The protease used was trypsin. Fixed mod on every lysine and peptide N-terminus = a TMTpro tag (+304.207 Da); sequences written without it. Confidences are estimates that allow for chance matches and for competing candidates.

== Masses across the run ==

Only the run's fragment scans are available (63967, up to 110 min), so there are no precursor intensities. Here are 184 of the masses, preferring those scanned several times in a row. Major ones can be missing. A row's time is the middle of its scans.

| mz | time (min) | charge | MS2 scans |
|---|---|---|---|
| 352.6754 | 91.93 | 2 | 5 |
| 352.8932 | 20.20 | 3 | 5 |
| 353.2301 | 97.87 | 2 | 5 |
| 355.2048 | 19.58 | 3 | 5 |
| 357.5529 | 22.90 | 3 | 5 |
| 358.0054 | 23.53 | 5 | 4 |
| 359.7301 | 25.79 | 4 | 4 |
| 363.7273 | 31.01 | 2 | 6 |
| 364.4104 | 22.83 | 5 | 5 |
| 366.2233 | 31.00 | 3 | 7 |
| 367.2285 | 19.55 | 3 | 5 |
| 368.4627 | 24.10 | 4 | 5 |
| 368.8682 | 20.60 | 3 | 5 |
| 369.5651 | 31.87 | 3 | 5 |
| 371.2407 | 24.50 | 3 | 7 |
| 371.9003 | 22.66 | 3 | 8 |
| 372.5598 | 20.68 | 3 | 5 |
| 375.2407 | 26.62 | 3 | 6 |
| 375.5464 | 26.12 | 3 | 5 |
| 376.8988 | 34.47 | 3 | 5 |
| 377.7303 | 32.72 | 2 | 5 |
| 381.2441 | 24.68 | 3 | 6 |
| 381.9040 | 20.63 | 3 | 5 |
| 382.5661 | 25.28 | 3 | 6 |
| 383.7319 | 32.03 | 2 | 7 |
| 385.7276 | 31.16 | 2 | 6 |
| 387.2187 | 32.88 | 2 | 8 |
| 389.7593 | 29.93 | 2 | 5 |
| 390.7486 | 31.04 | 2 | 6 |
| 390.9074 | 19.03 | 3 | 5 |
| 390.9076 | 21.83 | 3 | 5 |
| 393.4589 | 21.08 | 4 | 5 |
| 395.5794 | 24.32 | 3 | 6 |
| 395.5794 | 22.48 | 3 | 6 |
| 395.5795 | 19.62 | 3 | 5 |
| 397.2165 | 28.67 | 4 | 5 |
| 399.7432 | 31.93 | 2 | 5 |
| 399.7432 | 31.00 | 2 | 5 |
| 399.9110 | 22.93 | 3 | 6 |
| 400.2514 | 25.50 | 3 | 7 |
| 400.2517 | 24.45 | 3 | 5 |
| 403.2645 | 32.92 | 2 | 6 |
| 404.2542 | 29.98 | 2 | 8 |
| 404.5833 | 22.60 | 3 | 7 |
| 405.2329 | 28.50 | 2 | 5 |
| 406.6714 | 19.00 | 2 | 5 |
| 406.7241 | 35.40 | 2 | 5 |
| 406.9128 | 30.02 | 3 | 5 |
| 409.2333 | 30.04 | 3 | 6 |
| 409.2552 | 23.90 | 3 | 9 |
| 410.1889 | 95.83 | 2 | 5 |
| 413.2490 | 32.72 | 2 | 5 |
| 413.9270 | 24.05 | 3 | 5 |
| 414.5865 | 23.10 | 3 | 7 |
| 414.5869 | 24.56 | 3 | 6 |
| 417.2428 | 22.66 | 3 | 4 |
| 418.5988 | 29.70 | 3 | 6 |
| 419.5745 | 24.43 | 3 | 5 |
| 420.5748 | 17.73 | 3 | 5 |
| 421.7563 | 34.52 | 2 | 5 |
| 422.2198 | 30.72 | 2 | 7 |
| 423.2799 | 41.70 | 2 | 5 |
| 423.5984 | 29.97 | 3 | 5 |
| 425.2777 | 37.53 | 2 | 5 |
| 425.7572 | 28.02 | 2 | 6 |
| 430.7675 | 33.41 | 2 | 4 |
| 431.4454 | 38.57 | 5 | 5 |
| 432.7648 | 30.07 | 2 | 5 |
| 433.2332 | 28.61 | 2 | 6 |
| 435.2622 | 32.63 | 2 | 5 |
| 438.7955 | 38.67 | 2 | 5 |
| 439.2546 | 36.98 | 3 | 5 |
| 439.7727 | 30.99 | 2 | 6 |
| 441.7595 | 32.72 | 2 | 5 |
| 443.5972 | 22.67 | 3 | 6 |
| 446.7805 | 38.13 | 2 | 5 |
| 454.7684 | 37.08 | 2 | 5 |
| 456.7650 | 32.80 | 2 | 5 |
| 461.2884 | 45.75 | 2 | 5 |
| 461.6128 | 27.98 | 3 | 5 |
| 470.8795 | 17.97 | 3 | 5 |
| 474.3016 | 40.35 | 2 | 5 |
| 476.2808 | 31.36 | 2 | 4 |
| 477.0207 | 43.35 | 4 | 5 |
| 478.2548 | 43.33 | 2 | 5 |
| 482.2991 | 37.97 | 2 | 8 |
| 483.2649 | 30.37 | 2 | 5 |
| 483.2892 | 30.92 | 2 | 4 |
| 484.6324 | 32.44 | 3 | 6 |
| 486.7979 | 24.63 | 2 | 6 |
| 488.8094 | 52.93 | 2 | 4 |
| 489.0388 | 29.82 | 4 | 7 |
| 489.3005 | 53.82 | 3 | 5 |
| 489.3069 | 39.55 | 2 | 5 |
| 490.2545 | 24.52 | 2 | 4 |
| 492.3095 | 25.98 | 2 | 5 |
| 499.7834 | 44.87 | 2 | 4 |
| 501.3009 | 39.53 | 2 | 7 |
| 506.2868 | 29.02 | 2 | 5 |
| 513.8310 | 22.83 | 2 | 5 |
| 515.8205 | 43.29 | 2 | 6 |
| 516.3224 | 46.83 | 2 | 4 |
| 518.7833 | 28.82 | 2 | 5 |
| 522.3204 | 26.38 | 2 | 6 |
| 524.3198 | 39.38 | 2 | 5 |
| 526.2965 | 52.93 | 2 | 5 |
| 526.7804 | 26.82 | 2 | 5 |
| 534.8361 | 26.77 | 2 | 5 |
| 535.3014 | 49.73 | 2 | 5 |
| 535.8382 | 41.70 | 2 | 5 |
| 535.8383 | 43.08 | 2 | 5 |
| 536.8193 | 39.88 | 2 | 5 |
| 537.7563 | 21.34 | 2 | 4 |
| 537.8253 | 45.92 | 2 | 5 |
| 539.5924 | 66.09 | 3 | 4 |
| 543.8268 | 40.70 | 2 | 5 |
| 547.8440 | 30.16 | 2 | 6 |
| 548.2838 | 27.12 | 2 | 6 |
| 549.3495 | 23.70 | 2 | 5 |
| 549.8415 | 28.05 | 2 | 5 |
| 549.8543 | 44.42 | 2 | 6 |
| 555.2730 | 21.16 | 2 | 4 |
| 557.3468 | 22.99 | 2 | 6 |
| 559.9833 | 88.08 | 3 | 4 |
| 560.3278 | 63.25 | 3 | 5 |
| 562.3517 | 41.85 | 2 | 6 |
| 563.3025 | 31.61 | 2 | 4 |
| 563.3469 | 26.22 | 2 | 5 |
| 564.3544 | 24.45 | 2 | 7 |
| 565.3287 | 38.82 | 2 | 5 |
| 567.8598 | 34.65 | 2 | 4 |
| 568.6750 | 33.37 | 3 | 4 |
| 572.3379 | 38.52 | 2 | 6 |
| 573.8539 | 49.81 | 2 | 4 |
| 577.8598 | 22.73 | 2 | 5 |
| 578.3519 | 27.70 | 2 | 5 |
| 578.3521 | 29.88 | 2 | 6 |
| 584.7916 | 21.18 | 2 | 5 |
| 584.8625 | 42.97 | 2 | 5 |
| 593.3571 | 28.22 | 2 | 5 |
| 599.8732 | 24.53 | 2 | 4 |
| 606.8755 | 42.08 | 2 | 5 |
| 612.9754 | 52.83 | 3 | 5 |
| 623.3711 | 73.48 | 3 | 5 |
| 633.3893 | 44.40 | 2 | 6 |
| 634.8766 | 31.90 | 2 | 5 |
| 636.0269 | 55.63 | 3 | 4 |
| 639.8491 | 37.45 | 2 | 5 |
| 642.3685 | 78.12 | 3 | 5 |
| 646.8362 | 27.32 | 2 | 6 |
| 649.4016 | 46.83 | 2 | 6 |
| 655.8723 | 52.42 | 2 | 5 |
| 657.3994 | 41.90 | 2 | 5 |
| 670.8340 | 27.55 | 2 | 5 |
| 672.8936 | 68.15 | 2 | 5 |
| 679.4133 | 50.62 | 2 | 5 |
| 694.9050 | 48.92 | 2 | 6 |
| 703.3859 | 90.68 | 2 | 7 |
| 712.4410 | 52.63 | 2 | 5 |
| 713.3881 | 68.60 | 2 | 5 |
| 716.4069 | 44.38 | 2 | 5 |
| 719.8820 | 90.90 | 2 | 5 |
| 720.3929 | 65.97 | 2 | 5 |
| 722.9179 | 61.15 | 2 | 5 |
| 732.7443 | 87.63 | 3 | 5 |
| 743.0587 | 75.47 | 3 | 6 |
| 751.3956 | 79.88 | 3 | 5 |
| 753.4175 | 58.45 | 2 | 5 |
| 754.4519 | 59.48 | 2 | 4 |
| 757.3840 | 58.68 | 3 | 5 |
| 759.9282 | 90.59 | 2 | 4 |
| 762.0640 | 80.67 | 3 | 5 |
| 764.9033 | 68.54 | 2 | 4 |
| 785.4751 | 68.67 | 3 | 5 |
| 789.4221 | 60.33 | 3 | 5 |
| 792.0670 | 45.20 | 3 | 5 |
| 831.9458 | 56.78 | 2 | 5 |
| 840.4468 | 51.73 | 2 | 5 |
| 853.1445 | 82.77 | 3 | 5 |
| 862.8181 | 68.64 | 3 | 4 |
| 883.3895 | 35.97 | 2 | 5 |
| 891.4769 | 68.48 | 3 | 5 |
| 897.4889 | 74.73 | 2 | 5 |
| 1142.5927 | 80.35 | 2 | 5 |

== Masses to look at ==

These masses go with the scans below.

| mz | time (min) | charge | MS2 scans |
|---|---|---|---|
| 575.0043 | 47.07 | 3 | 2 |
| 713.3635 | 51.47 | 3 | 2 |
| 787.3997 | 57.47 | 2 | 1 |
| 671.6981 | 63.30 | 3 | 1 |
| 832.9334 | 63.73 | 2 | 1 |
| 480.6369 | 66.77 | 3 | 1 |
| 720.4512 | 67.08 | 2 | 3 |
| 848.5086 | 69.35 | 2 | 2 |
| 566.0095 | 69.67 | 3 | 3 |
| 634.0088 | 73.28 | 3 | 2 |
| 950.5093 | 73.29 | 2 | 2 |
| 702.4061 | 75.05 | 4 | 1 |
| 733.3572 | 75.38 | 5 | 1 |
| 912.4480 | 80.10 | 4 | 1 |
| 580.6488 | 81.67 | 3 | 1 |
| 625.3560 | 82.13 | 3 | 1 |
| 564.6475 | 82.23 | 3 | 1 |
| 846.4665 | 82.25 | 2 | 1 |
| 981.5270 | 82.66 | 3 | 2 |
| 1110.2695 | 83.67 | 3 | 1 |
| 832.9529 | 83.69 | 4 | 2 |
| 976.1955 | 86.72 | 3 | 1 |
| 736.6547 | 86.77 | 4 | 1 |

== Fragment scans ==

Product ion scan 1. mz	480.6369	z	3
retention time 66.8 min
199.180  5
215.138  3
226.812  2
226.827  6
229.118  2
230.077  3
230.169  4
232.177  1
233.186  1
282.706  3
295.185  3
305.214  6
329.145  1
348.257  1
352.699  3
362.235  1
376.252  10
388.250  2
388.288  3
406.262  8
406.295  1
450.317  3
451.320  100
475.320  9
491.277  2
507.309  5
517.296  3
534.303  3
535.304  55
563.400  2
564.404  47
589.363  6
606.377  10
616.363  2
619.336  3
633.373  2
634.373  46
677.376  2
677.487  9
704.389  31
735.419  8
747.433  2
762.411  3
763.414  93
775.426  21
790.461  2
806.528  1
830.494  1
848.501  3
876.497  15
Labelled peaks:
229.12 → internal-EV
282.71 → y2++
305.21 → tag ion
406.26 → b1
451.32 → y1
507.31 → a2
517.30 → b2-H2O
535.30 → b2
564.40 → y2
606.38 → a3
616.36 → b3-H2O
634.37 → b3
677.49 → y3
735.42 → a4
763.41 → b4
806.53 → y4
848.50 → a5
876.50 → b5
Top hit: TEVELLK
Confidence in the match: good

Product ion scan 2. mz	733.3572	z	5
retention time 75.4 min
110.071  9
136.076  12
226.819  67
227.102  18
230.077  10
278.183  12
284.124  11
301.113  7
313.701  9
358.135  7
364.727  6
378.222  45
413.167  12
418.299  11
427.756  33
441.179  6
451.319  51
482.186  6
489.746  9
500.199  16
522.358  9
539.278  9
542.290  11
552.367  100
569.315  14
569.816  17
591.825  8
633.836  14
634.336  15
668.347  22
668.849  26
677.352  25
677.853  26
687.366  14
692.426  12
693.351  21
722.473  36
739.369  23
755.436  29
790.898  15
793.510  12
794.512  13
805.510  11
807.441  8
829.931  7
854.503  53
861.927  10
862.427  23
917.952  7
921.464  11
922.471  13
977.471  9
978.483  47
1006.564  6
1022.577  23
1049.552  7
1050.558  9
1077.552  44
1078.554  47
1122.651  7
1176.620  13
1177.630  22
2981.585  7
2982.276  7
Labelled peaks:
110.07 → immonium H
136.08 → immonium Y
278.18 → b2++
284.12 → internal-PAD
313.70 → b3++
378.22 → b4++
413.17 → internal-PADE
418.30 → b1
427.76 → b5++
451.32 → y1
500.20 → internal-PADES
569.32 → b8++
569.82 → b8++ M+1
633.84 → b9++
634.34 → b9++ M+1
677.35 → b10++
677.85 → b10++ M+1
687.37 → y9++
692.43 → y4-CH4SO
755.44 → b4
805.51 → y5-CH4SO
829.93 → y12-CH4SO++
854.50 → b5
861.93 → y12++
1006.56 → y6
Top hit: IHAEVPADESPEMTEGYEGFYHLASM[Oxidation]K
Confidence in the match: firm

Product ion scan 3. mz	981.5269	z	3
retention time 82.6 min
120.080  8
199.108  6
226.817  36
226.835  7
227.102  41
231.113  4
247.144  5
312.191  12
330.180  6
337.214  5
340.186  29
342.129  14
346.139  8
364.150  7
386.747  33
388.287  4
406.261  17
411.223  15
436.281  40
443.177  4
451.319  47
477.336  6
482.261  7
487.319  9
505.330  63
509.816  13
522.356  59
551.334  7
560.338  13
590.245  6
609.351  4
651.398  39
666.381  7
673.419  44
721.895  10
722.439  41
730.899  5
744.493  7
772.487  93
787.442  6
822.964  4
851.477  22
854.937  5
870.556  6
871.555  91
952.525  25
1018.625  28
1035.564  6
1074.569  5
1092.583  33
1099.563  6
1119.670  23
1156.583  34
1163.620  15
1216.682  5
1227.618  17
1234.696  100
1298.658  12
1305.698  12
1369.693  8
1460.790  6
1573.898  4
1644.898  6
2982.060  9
Labelled peaks:
120.08 → immonium F
199.11 → internal-PE-CO
227.10 → internal-PE
247.14 → internal-VF
340.19 → internal-PEI
342.13 → internal-DPE
346.14 → internal-FTD-H2O
364.15 → internal-FTD
406.26 → b1
411.22 → internal-PEIA
443.18 → internal-TDPE
451.32 → y1
477.34 → a2
482.26 → internal-PEIAA
487.32 → b2-H2O
505.33 → b2
522.36 → y2
651.40 → y3
673.42 → b4
722.44 → y4
744.49 → a5
772.49 → b5
851.48 → y5
854.94 → y14++
871.56 → b6
952.53 → y6
1018.63 → b7
1035.56 → y7-CH4SO
1092.58 → y8-CH4SO
1099.56 → y7
1119.67 → b8
1156.58 → y8
1163.62 → y9-CH4SO
1216.68 → b9-H2O
1227.62 → y9
1234.70 → b9
1298.66 → y10
1305.70 → y11-CH4SO
1369.69 → y11
1460.79 → b11
Top hit: TVPAVVFTDPEIAAAGM[Oxidation]TEAEAK
Confidence in the match: firm

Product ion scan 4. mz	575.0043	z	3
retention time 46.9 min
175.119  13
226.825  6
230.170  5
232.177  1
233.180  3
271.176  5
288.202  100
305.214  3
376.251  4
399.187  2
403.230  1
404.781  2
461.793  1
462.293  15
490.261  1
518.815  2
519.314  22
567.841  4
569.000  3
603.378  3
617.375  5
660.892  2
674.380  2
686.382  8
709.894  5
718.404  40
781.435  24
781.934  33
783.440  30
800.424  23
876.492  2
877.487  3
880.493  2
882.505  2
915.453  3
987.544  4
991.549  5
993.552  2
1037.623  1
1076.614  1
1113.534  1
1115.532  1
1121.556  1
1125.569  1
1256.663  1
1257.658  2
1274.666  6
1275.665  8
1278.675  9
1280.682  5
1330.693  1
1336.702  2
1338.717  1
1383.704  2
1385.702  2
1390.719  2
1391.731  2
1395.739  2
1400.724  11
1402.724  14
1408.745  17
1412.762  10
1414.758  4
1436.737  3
Labelled peaks:
175.12 → y1
271.18 → y2-NH3
288.20 → y2
305.21 → tag ion
376.25 → b1
399.19 → internal-PVSD
403.23 → y3
404.78 → b2++
462.29 → b3++
490.26 → y4
519.31 → b4++
567.84 → b5++
569.00 → precursor-H2O+++
617.38 → b6++
660.89 → b7++
674.38 → y9++
686.38 → y6
709.89 → b8-NH3++
718.40 → b8++
800.42 → y7
915.45 → y8
1037.62 → b4
Top hit: AKDNPVSDIR
Confidence in the match: firm

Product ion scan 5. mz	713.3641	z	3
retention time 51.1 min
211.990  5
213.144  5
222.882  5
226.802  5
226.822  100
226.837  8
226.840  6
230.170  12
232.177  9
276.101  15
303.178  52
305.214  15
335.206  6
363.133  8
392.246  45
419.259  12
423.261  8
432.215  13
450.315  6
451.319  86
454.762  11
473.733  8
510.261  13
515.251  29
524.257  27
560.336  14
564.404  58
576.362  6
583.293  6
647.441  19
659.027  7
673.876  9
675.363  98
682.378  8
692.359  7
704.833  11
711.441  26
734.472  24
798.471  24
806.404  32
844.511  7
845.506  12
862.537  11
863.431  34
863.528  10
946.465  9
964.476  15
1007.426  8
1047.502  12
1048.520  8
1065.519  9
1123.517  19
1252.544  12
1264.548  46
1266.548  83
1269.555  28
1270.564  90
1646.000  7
Labelled peaks:
305.21 → tag ion
363.13 → internal-M[Oxidation]QS
392.25 → b1
451.32 → y1
454.76 → y5-H2O++
560.34 → b3
564.40 → y2
647.44 → y3-CH4SO
675.36 → b4
711.44 → y3
734.47 → y4-CH4SO
798.47 → y4
806.40 → b5
862.54 → y5-CH4SO
863.43 → b6
946.47 → b7-H2O
964.48 → b7
1047.50 → b8-H2O
1065.52 → b8
Top hit: SPADMGTTM[Oxidation]QSM[Oxidation]LK
Confidence in the match: firm

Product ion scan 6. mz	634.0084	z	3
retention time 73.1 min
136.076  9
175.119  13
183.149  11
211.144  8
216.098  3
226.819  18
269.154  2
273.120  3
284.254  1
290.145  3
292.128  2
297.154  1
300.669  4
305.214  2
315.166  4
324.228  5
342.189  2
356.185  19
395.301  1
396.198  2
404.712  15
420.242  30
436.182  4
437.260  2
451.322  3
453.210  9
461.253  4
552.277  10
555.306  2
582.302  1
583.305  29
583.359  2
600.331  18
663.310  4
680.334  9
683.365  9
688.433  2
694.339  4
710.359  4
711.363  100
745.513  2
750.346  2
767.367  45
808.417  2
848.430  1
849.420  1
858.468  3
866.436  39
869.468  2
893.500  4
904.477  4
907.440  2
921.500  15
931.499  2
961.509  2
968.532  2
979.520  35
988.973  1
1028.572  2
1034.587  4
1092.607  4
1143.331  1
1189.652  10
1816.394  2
Labelled peaks:
136.08 → immonium Y
175.12 → y1
183.15 → internal-PL-CO
211.14 → internal-PL
216.10 → internal-SQ
273.12 → y2-NH3
290.15 → y2
292.13 → internal-YQ
297.15 → internal-VSQ-H2O
305.21 → tag ion
315.17 → internal-VSQ
324.23 → internal-PLL
420.24 → b1
436.18 → y3-NH3
453.21 → y3
552.28 → y4
555.31 → a2
583.31 → b2
663.31 → y5-NH3
680.33 → y5
683.37 → a3
694.34 → b3-NH3
711.36 → b3
750.35 → y6-NH3
767.37 → y6
808.42 → b4
848.43 → y7-H2O
866.44 → y7
893.50 → a5
904.48 → b5-NH3
921.50 → b5
961.51 → y8-H2O
979.52 → y8
1034.59 → b6
1092.61 → y9
1189.65 → y10
Top hit: DYQPLLVSQVYDR
Confidence in the match: firm

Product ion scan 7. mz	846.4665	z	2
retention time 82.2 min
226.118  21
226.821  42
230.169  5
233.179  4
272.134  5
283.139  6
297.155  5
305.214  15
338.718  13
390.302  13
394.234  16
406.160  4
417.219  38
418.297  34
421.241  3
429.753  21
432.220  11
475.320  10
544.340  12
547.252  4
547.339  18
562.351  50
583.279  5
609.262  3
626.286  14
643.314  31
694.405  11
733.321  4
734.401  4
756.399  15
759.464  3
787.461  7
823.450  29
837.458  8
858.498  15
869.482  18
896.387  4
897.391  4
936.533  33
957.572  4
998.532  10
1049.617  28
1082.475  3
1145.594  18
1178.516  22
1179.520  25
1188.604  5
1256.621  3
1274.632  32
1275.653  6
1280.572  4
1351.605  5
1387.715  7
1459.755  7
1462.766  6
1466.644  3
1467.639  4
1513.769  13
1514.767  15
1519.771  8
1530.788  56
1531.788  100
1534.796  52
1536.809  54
Labelled peaks:
272.13 → y2-NH3
305.21 → tag ion
390.30 → a1
406.16 → internal-EFE
417.22 → y4
418.30 → b1
547.34 → b2
626.29 → y6-NH3
643.31 → y6
694.41 → b3
756.40 → y7
823.45 → b4
837.46 → precursor-H2O++
869.48 → y8
936.53 → b5
998.53 → y9
1049.62 → b6
1145.59 → y10
1256.62 → y11-H2O
1274.63 → y11
Top hit: IEFELLPEGANR
Confidence in the match: firm
Probably co-isolated: GLSPQAVLDATPGQYWDQER, 3+, precursor 845.76. Ions: y3 432.22, b2 475.32, b3 562.35, y5 733.32, b5 787.46, b6 858.50, y6 896.39, b7 957.57, y9 1178.52

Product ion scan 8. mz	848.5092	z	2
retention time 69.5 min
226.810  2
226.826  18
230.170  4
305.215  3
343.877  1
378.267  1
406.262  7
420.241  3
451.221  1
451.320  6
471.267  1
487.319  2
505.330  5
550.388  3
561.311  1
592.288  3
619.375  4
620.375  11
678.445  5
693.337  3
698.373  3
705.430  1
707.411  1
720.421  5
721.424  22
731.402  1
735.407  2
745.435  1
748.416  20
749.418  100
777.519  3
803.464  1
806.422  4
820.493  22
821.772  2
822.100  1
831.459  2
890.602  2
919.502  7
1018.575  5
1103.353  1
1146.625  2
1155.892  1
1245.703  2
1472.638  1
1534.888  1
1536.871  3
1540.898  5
Labelled peaks:
305.22 → tag ion
420.24 → b1
451.32 → y1
550.39 → y2
592.29 → b3
678.45 → y3
693.34 → b4
777.52 → y4
806.42 → b5
890.60 → y5
919.50 → b6
1018.58 → b7
1146.63 → b8
1245.70 → b9
Top hit: DGDTLLVQVK
Confidence in the match: firm

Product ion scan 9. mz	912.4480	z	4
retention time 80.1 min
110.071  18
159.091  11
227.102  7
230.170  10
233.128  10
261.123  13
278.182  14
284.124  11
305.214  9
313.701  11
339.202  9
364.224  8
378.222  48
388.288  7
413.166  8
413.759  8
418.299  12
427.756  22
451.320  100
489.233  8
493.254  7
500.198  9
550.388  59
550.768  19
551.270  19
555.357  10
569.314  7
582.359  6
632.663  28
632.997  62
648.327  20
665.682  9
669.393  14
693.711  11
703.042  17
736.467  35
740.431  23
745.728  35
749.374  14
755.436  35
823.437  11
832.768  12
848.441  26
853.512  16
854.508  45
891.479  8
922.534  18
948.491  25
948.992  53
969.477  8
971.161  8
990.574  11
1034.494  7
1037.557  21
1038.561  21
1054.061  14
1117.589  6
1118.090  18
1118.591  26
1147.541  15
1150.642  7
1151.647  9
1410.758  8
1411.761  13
Against scan 2, this peptide measures about 15.99 Da lighter. The peaks in common include scan 2's b2++, b3++, b4, b4++, b5, b5++, b8++ and y1. Moved by the same mass: scan 2's y6 to 990.57.
Labelled peaks:
110.07 → immonium H
278.18 → b2++
284.12 → internal-PAD
305.21 → tag ion
313.70 → b3++
378.22 → b4++
413.17 → internal-PADE
418.30 → b1
427.76 → b5++
451.32 → y1
500.20 → internal-PADES
555.36 → b2
569.31 → b8++
582.36 → y2
669.39 → y3
740.43 → y4
755.44 → b4
853.51 → y5
854.51 → b5
990.57 → y6
1034.49 → y15++
1147.54 → y17++
Top hit: IHAEVPADESPEMTEGYEGFYHLASMK
Confidence in the match: firm
Probably co-isolated: NNDTVHDFTKDPIQPYIDGEWVK, 4+, precursor 911.73. Ions: y2 550.39, b3 648.33, y3 736.47, b4 749.37, b5 848.44, y5 922.53, y6 1037.56, y7 1150.64, y9 1410.76

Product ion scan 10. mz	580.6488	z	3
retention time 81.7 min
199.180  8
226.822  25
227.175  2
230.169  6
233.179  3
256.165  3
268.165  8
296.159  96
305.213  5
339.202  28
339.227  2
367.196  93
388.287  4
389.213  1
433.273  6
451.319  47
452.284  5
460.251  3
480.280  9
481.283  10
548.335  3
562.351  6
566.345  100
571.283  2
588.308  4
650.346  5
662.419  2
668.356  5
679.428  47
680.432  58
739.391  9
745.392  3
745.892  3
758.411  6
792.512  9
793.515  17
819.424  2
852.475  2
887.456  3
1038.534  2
Labelled peaks:
305.21 → tag ion
389.21 → y3
452.28 → b1
460.25 → y4
571.28 → y5-NH3
588.31 → y5
650.35 → b3-H2O
668.36 → b3
739.39 → b4
758.41 → y7
852.48 → b5
887.46 → y8
1038.53 → b7
Top hit: FESALEGLQAVDR with an M+1 precursor
Confidence in the match: good

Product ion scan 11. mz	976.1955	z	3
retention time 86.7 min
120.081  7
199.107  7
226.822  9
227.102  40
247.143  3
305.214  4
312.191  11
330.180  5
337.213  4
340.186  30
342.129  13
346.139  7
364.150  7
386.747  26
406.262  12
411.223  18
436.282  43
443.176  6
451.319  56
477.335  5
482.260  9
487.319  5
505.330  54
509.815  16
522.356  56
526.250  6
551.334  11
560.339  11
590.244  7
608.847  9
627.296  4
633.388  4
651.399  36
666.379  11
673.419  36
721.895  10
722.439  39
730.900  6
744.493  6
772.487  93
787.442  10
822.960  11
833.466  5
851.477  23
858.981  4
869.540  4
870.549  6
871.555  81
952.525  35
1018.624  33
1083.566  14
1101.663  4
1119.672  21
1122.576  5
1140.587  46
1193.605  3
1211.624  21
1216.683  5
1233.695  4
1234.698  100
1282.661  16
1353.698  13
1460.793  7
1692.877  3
Relative to scan 3, this peptide measures about 15.99 Da lighter. Recurring here: that scan's b9, b11, y1, y2, y3, y4, y5 and y6. Shifted by that mass: scan 3's y7 to 1083.57, y8 to 1140.59, y9 to 1211.62, y10 to 1282.66, y11 to 1353.70.
Labelled peaks:
120.08 → immonium F
199.11 → internal-PE-CO
227.10 → internal-PE
247.14 → internal-VF
305.21 → tag ion
340.19 → internal-PEI
342.13 → internal-DPE
346.14 → internal-FTD-H2O
364.15 → internal-FTD
406.26 → b1
411.22 → internal-PEIA
443.18 → internal-TDPE
451.32 → y1
477.34 → a2
482.26 → internal-PEIAA
487.32 → b2-H2O
505.33 → b2
522.36 → y2
633.39 → y3-H2O
651.40 → y3
673.42 → b4
722.44 → y4
744.49 → a5
772.49 → b5
833.47 → y5-H2O
851.48 → y5
871.56 → b6
952.53 → y6
1018.62 → b7
1083.57 → y7
1101.66 → b8-H2O
1119.67 → b8
1122.58 → y8-H2O
1140.59 → y8
1193.61 → y9-H2O
1211.62 → y9
1216.68 → b9-H2O
1234.70 → b9
1282.66 → y10
1353.70 → y11
1460.79 → b11
1692.88 → y14
Top hit: TVPAVVFTDPEIAAAGMTEAEAK
Confidence in the match: firm

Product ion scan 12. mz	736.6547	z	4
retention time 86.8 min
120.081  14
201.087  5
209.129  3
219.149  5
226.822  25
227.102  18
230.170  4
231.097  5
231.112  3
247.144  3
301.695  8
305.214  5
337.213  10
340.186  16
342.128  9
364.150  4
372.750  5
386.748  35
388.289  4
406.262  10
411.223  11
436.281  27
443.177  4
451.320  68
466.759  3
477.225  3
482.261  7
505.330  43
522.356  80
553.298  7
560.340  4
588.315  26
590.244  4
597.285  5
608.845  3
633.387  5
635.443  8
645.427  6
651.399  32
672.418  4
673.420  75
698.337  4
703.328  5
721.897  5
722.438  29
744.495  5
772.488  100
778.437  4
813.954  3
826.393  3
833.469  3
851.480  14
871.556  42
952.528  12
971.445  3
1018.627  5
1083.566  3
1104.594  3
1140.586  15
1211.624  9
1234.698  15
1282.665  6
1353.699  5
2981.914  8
Labelled peaks:
120.08 → immonium F
201.09 → internal-EA
219.15 → internal-VF-CO
231.10 → internal-TE
247.14 → internal-VF
305.21 → tag ion
364.15 → internal-FTD
406.26 → b1
451.32 → y1
505.33 → b2
522.36 → y2
633.39 → y3-H2O
645.43 → a4
651.40 → y3
673.42 → b4
722.44 → y4
744.50 → a5
772.49 → b5
833.47 → y5-H2O
851.48 → y5
871.56 → b6
952.53 → y6
1018.63 → b7
1083.57 → y7
1140.59 → y8
1211.62 → y9
1234.70 → b9
1282.67 → y10
1353.70 → y11
Top hit: TVPAVVFTDP[Oxidation]EIAAAGMTEAEAK with an M+1 precursor
Confidence in the match: good

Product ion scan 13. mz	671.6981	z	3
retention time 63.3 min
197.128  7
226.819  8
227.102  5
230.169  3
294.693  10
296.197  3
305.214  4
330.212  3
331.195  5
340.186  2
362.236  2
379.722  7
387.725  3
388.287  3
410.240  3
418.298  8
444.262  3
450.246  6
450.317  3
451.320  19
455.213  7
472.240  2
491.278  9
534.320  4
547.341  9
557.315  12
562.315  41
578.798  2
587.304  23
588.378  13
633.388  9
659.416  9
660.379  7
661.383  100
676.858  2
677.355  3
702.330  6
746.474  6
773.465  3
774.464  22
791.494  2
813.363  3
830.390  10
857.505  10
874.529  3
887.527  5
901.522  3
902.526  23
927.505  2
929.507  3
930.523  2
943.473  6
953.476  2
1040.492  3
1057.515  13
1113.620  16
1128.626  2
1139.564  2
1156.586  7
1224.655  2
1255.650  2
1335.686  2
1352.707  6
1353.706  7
Labelled peaks:
197.13 → internal-VP
296.20 → internal-VPV
305.21 → tag ion
362.24 → b1
410.24 → internal-PVVN
450.25 → y4
472.24 → y8++
491.28 → b2
534.32 → a3
562.32 → b3
578.80 → y10++
587.30 → y5
633.39 → a4
661.38 → b4
676.86 → y12++
677.36 → y12++ M+1
702.33 → y6
813.36 → y7-NH3
830.39 → y7
857.51 → b6
943.47 → y8
1040.49 → y9-NH3
1057.52 → y9
1139.56 → y10-NH3
1156.59 → y10
1255.65 → y11
1335.69 → y12-NH3
1352.71 → y12
1353.71 → y12 M+1
Top hit: GEAVPVVNLQDHGFAR
Confidence in the match: firm
Probably co-isolated: LENIQPELDAHK, 3+, precursor 672.38. Ions: y1 451.32, b2 547.34, y2 588.38, y3 659.42, b4 774.46, y5 887.53, b5 902.53, y7 1113.62, b7 1128.63

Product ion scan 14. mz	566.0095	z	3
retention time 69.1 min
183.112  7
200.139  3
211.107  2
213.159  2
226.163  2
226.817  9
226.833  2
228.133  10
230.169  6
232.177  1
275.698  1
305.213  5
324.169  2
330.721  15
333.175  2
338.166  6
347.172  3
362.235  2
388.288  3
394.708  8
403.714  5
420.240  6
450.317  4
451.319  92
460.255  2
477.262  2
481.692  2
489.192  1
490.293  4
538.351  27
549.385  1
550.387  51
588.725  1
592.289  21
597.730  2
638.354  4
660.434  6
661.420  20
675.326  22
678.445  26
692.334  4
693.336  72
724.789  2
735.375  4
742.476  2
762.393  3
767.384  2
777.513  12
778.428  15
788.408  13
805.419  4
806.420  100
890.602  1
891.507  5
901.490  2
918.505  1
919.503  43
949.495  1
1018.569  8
The same neutral mass as scan 8, at another charge and at about the same time. Shared peaks include scan 8's b5, b6, b7, y1, y2, y3, y4 and y5.
Labelled peaks:
200.14 → internal-VQ-CO
213.16 → internal-LV
226.16 → y1++
228.13 → internal-VQ
275.70 → y2++
305.21 → tag ion
420.24 → b1
451.32 → y1
477.26 → b2
550.39 → y2
592.29 → b3
660.43 → y3-H2O
661.42 → y3-NH3
675.33 → b4-H2O
678.45 → y3
693.34 → b4
777.51 → y4
778.43 → a5
788.41 → b5-H2O
806.42 → b5
890.60 → y5
891.51 → a6
901.49 → b6-H2O
919.50 → b6
1018.57 → b7
Top hit: DGDTLLVQVK
Confidence in the match: firm

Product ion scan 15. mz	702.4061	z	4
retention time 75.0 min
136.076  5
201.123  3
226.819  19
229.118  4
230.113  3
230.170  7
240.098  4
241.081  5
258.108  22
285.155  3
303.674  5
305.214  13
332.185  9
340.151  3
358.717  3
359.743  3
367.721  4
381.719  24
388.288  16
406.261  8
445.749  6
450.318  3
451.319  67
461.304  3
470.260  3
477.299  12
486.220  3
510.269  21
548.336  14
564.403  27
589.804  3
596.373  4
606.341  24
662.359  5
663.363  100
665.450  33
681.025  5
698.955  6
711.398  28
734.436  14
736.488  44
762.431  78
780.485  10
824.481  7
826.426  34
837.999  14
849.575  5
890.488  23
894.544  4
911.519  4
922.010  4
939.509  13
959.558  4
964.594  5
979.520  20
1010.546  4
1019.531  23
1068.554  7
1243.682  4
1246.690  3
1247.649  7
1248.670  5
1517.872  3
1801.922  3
Labelled peaks: none made
Top hit: unassigned

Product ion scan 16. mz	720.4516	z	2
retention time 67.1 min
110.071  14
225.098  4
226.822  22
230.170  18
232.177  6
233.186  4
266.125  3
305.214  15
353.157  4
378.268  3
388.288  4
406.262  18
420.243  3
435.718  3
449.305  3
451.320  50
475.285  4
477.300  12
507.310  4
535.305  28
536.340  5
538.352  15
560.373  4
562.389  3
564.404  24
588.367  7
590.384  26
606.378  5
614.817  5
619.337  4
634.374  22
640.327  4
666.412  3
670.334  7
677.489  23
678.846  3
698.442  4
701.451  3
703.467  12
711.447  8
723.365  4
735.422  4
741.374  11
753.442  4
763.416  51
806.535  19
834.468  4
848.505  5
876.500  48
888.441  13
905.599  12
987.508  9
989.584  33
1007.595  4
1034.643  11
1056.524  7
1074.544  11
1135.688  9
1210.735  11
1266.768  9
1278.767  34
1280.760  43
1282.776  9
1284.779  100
The same neutral mass as scan 1, at another charge and at about the same time. Shared peaks include that scan's b2, b3, b4, b5, y1, y2, y3 and y4.
Labelled peaks:
305.21 → tag ion
378.27 → a1
406.26 → b1
451.32 → y1
507.31 → a2
535.31 → b2
564.40 → y2
606.38 → a3
634.37 → b3
677.49 → y3
711.45 → precursor-H2O++
735.42 → a4
763.42 → b4
806.54 → y4
848.51 → a5
876.50 → b5
905.60 → y5
989.58 → b6
1034.64 → y6
Top hit: TEVELLK
Confidence in the match: firm

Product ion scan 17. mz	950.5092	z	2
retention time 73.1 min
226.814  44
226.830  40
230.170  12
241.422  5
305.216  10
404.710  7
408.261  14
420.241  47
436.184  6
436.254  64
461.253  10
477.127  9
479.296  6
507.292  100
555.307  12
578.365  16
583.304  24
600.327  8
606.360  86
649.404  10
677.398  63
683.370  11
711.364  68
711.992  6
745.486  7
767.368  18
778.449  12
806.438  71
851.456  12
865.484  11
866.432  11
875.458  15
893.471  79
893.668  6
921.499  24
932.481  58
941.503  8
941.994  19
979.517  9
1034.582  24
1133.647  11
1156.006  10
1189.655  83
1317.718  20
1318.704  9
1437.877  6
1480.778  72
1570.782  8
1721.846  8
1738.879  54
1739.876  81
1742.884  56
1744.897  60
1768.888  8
The same neutral mass as scan 6, at another charge and at about the same time. Recurring here: scan 6's b2, b3, b5, b6, y6, y7, y8 and y10.
Labelled peaks:
305.22 → tag ion
420.24 → b1
436.18 → y3-NH3
555.31 → a2
583.30 → b2
683.37 → a3
711.36 → b3
767.37 → y6
866.43 → y7
921.50 → b5
941.50 → precursor-H2O++
941.99 → precursor-NH3++
979.52 → y8
1034.58 → b6
1133.65 → b7
1189.66 → y10
1317.72 → y11
1480.78 → y12
Top hit: DYQPLLVSQVYDR
Confidence in the match: firm

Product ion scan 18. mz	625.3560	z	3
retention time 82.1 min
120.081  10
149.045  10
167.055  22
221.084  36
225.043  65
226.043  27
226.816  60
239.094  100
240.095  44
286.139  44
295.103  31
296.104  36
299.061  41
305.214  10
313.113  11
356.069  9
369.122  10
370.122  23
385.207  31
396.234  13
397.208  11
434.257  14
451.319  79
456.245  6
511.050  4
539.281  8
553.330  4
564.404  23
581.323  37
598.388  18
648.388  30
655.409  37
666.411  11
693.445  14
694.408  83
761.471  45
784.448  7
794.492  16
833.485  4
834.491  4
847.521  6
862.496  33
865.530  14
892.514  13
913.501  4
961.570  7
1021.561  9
Labelled peaks:
120.08 → immonium F
305.21 → tag ion
397.21 → internal-PAVE
434.26 → b1
451.32 → y1
553.33 → a2
581.32 → b2
598.39 → y2
655.41 → y3
666.41 → a3
694.41 → b3
784.45 → y4
862.50 → b5
913.50 → y5
961.57 → b6
Top hit: EFIPAVEEGFK
Confidence in the match: firm

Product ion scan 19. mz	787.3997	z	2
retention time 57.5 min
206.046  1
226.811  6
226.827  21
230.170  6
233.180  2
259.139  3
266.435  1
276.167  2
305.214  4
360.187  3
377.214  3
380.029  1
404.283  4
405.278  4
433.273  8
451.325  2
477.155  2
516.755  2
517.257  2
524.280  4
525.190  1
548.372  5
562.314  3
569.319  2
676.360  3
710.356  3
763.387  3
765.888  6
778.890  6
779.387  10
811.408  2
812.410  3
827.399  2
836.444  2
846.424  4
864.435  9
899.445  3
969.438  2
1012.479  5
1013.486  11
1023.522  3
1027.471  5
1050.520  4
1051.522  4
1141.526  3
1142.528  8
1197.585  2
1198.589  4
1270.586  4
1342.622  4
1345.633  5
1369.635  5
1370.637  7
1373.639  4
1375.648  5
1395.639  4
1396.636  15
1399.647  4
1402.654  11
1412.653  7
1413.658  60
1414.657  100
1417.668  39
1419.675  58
Labelled peaks:
259.14 → y2-NH3
276.17 → y2
305.21 → tag ion
360.19 → y3-NH3
377.21 → y3
405.28 → a1
433.27 → b1
524.28 → y4
562.31 → b2
676.36 → b3
710.36 → y5
763.39 → b4
778.89 → precursor-NH3++
779.39 → precursor-NH3++ M+1
811.41 → y6
836.44 → a5
846.42 → b5-H2O
864.44 → b5
1012.48 → y8
1050.52 → b6
1051.52 → b6 M+1
1141.53 → y9
1197.59 → b7
Top hit: QENSTWFTTR
Confidence in the match: good

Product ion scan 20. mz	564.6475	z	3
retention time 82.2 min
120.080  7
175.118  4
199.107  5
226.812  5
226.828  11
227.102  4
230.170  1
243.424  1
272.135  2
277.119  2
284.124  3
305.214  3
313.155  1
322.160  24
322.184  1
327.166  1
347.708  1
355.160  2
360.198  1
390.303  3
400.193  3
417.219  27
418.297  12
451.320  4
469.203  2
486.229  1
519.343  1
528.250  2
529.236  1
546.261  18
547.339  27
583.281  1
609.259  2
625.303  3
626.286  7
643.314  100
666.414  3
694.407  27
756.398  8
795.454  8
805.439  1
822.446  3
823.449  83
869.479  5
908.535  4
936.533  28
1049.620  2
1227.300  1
The same neutral mass as scan 7, at another charge and at about the same time. Recurring here: scan 7's b3, b4, b5, b6, y4, y6, y7 and y8.
Labelled peaks:
120.08 → immonium F
175.12 → y1
199.11 → internal-PE-CO
227.10 → internal-PE
272.14 → y2-NH3
277.12 → internal-EF
284.12 → internal-PEG
305.21 → tag ion
313.16 → y6-H2O++
322.16 → y6++
355.16 → internal-PEGA
360.20 → y3
390.30 → a1
400.19 → y4-NH3
417.22 → y4
418.30 → b1
469.20 → internal-PEGAN
519.34 → a2
528.25 → y5-H2O
529.24 → y5-NH3
546.26 → y5
547.34 → b2
625.30 → y6-H2O
626.29 → y6-NH3
643.31 → y6
666.41 → a3
694.41 → b3
756.40 → y7
795.45 → a4
805.44 → b4-H2O
823.45 → b4
869.48 → y8
908.54 → a5
936.53 → b5
1049.62 → b6
Top hit: IEFELLPEGANR
Confidence in the match: firm

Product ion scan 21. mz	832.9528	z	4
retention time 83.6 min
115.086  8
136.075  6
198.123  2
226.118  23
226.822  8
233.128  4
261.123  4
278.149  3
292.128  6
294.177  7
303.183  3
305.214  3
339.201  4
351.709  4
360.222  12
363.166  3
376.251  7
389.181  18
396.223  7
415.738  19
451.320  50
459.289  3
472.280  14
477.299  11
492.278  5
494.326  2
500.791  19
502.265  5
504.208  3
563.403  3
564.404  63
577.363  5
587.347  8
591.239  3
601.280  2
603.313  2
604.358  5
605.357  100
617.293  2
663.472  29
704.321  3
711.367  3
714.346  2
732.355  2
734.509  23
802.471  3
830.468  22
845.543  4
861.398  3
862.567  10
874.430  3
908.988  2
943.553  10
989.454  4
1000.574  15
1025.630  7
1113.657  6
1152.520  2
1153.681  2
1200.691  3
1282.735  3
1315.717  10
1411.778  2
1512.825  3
Labelled peaks:
136.08 → immonium Y
198.12 → internal-QP-CO
226.12 → internal-QP
233.13 → internal-PY-CO
261.12 → internal-PY
292.13 → internal-YQ
305.21 → tag ion
339.20 → internal-PQL
363.17 → internal-YQA
376.25 → b1
389.18 → internal-PYQ
396.22 → internal-PQLG
451.32 → y1
459.29 → b2-H2O
477.30 → b2
502.27 → internal-PYQL
504.21 → internal-DPYQ
564.40 → y2
577.36 → a3
587.35 → b3-H2O
603.31 → internal-PYQLT
605.36 → b3
663.47 → y3
732.36 → internal-PYQLTE
734.51 → y4
802.47 → a5
830.47 → b5
845.54 → y5-NH3
862.57 → y5
943.55 → b6
1000.57 → b7
1025.63 → y6
1113.66 → b8
1153.68 → y7
1200.69 → b9
1282.74 → y8
1315.72 → b10
1411.78 → y9
1512.83 → y10
Top hit: ATQPQLGISDPYQLTEEQYQAVLK
Confidence in the match: firm

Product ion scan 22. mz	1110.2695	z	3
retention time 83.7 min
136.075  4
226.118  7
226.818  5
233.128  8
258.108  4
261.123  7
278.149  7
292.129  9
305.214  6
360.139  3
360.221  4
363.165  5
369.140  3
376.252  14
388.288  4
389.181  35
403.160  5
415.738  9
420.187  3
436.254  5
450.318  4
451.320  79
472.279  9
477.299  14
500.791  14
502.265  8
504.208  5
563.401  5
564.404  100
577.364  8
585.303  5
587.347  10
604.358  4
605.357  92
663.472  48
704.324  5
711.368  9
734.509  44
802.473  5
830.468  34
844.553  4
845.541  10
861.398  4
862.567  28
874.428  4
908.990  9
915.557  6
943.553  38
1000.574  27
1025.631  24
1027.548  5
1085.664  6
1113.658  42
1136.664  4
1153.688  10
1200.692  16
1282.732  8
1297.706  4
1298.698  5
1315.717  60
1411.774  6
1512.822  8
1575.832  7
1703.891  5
Same neutral mass as scan 21, at another charge and at about the same time. Shared peaks include that scan's y3, y4, y5, y6, y7, y8, y9 and y10.
Labelled peaks:
136.08 → immonium Y
226.12 → internal-QP
233.13 → internal-PY-CO
258.11 → internal-EQ
261.12 → internal-PY
292.13 → internal-YQ
305.21 → tag ion
360.14 → internal-TEE
363.17 → internal-YQA
376.25 → b1
389.18 → internal-PYQ
420.19 → internal-QYQ
451.32 → y1
477.30 → b2
502.27 → internal-PYQL
504.21 → internal-DPYQ
564.40 → y2
577.36 → a3
587.35 → b3-H2O
605.36 → b3
663.47 → y3
734.51 → y4
802.47 → a5
830.47 → b5
845.54 → y5-NH3
862.57 → y5
915.56 → a6
943.55 → b6
1000.57 → b7
1025.63 → y6
1085.66 → a8
1113.66 → b8
1136.66 → y7-NH3
1153.69 → y7
1200.69 → b9
1282.73 → y8
1297.71 → b10-H2O
1298.70 → b10-NH3
1315.72 → b10
1411.77 → y9
1512.82 → y10
1575.83 → b12
1703.89 → b13
Top hit: ATQPQLGISDPYQLTEEQYQAVLK
Confidence in the match: firm

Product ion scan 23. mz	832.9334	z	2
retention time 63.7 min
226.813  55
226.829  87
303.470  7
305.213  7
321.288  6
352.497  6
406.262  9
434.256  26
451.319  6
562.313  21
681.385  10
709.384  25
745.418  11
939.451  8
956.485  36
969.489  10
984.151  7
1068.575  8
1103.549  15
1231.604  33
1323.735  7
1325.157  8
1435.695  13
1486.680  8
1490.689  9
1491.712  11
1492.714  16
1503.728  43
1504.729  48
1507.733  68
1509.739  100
Labelled peaks:
305.21 → tag ion
406.26 → a1
434.26 → b1
562.31 → b2
681.39 → a3
709.38 → b3
939.45 → y8-NH3
956.49 → y8
969.49 → b5
1068.58 → b6
1103.55 → y9
1231.60 → y10
Top hit: EQFPYVGTTYR
Confidence in the match: firm

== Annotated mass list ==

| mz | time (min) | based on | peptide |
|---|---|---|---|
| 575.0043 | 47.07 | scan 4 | AKDNPVSDIR |
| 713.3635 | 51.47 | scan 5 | SPADMGTTM[Oxidation]QSM[Oxidation]LK |
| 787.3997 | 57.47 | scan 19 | QENSTWFTTR |
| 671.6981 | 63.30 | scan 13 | GEAVPVVNLQDHGFAR |
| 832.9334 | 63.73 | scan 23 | EQFPYVGTTYR |
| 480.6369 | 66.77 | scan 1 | TEVELLK |
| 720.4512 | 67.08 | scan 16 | TEVELLK |
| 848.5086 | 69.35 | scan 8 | DGDTLLVQVK |
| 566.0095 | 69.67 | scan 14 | DGDTLLVQVK |
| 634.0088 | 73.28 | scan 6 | DYQPLLVSQVYDR |
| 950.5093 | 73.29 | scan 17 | DYQPLLVSQVYDR |
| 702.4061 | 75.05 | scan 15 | unassigned |
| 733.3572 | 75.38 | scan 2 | IHAEVPADESPEMTEGYEGFYHLASM[Oxidation]K |
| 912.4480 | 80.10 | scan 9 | IHAEVPADESPEMTEGYEGFYHLASMK |
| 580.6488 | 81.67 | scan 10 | FESALEGLQAVDR with an M+1 precursor |
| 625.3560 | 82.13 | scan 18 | EFIPAVEEGFK |
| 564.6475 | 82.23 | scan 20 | IEFELLPEGANR |
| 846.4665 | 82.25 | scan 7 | IEFELLPEGANR |
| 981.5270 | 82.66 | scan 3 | TVPAVVFTDPEIAAAGM[Oxidation]TEAEAK |
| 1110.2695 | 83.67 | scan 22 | ATQPQLGISDPYQLTEEQYQAVLK |
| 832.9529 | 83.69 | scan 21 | ATQPQLGISDPYQLTEEQYQAVLK |
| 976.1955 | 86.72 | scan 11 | TVPAVVFTDPEIAAAGMTEAEAK |
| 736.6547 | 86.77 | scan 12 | TVPAVVFTDP[Oxidation]EIAAAGMTEAEAK with an M+1 precursor |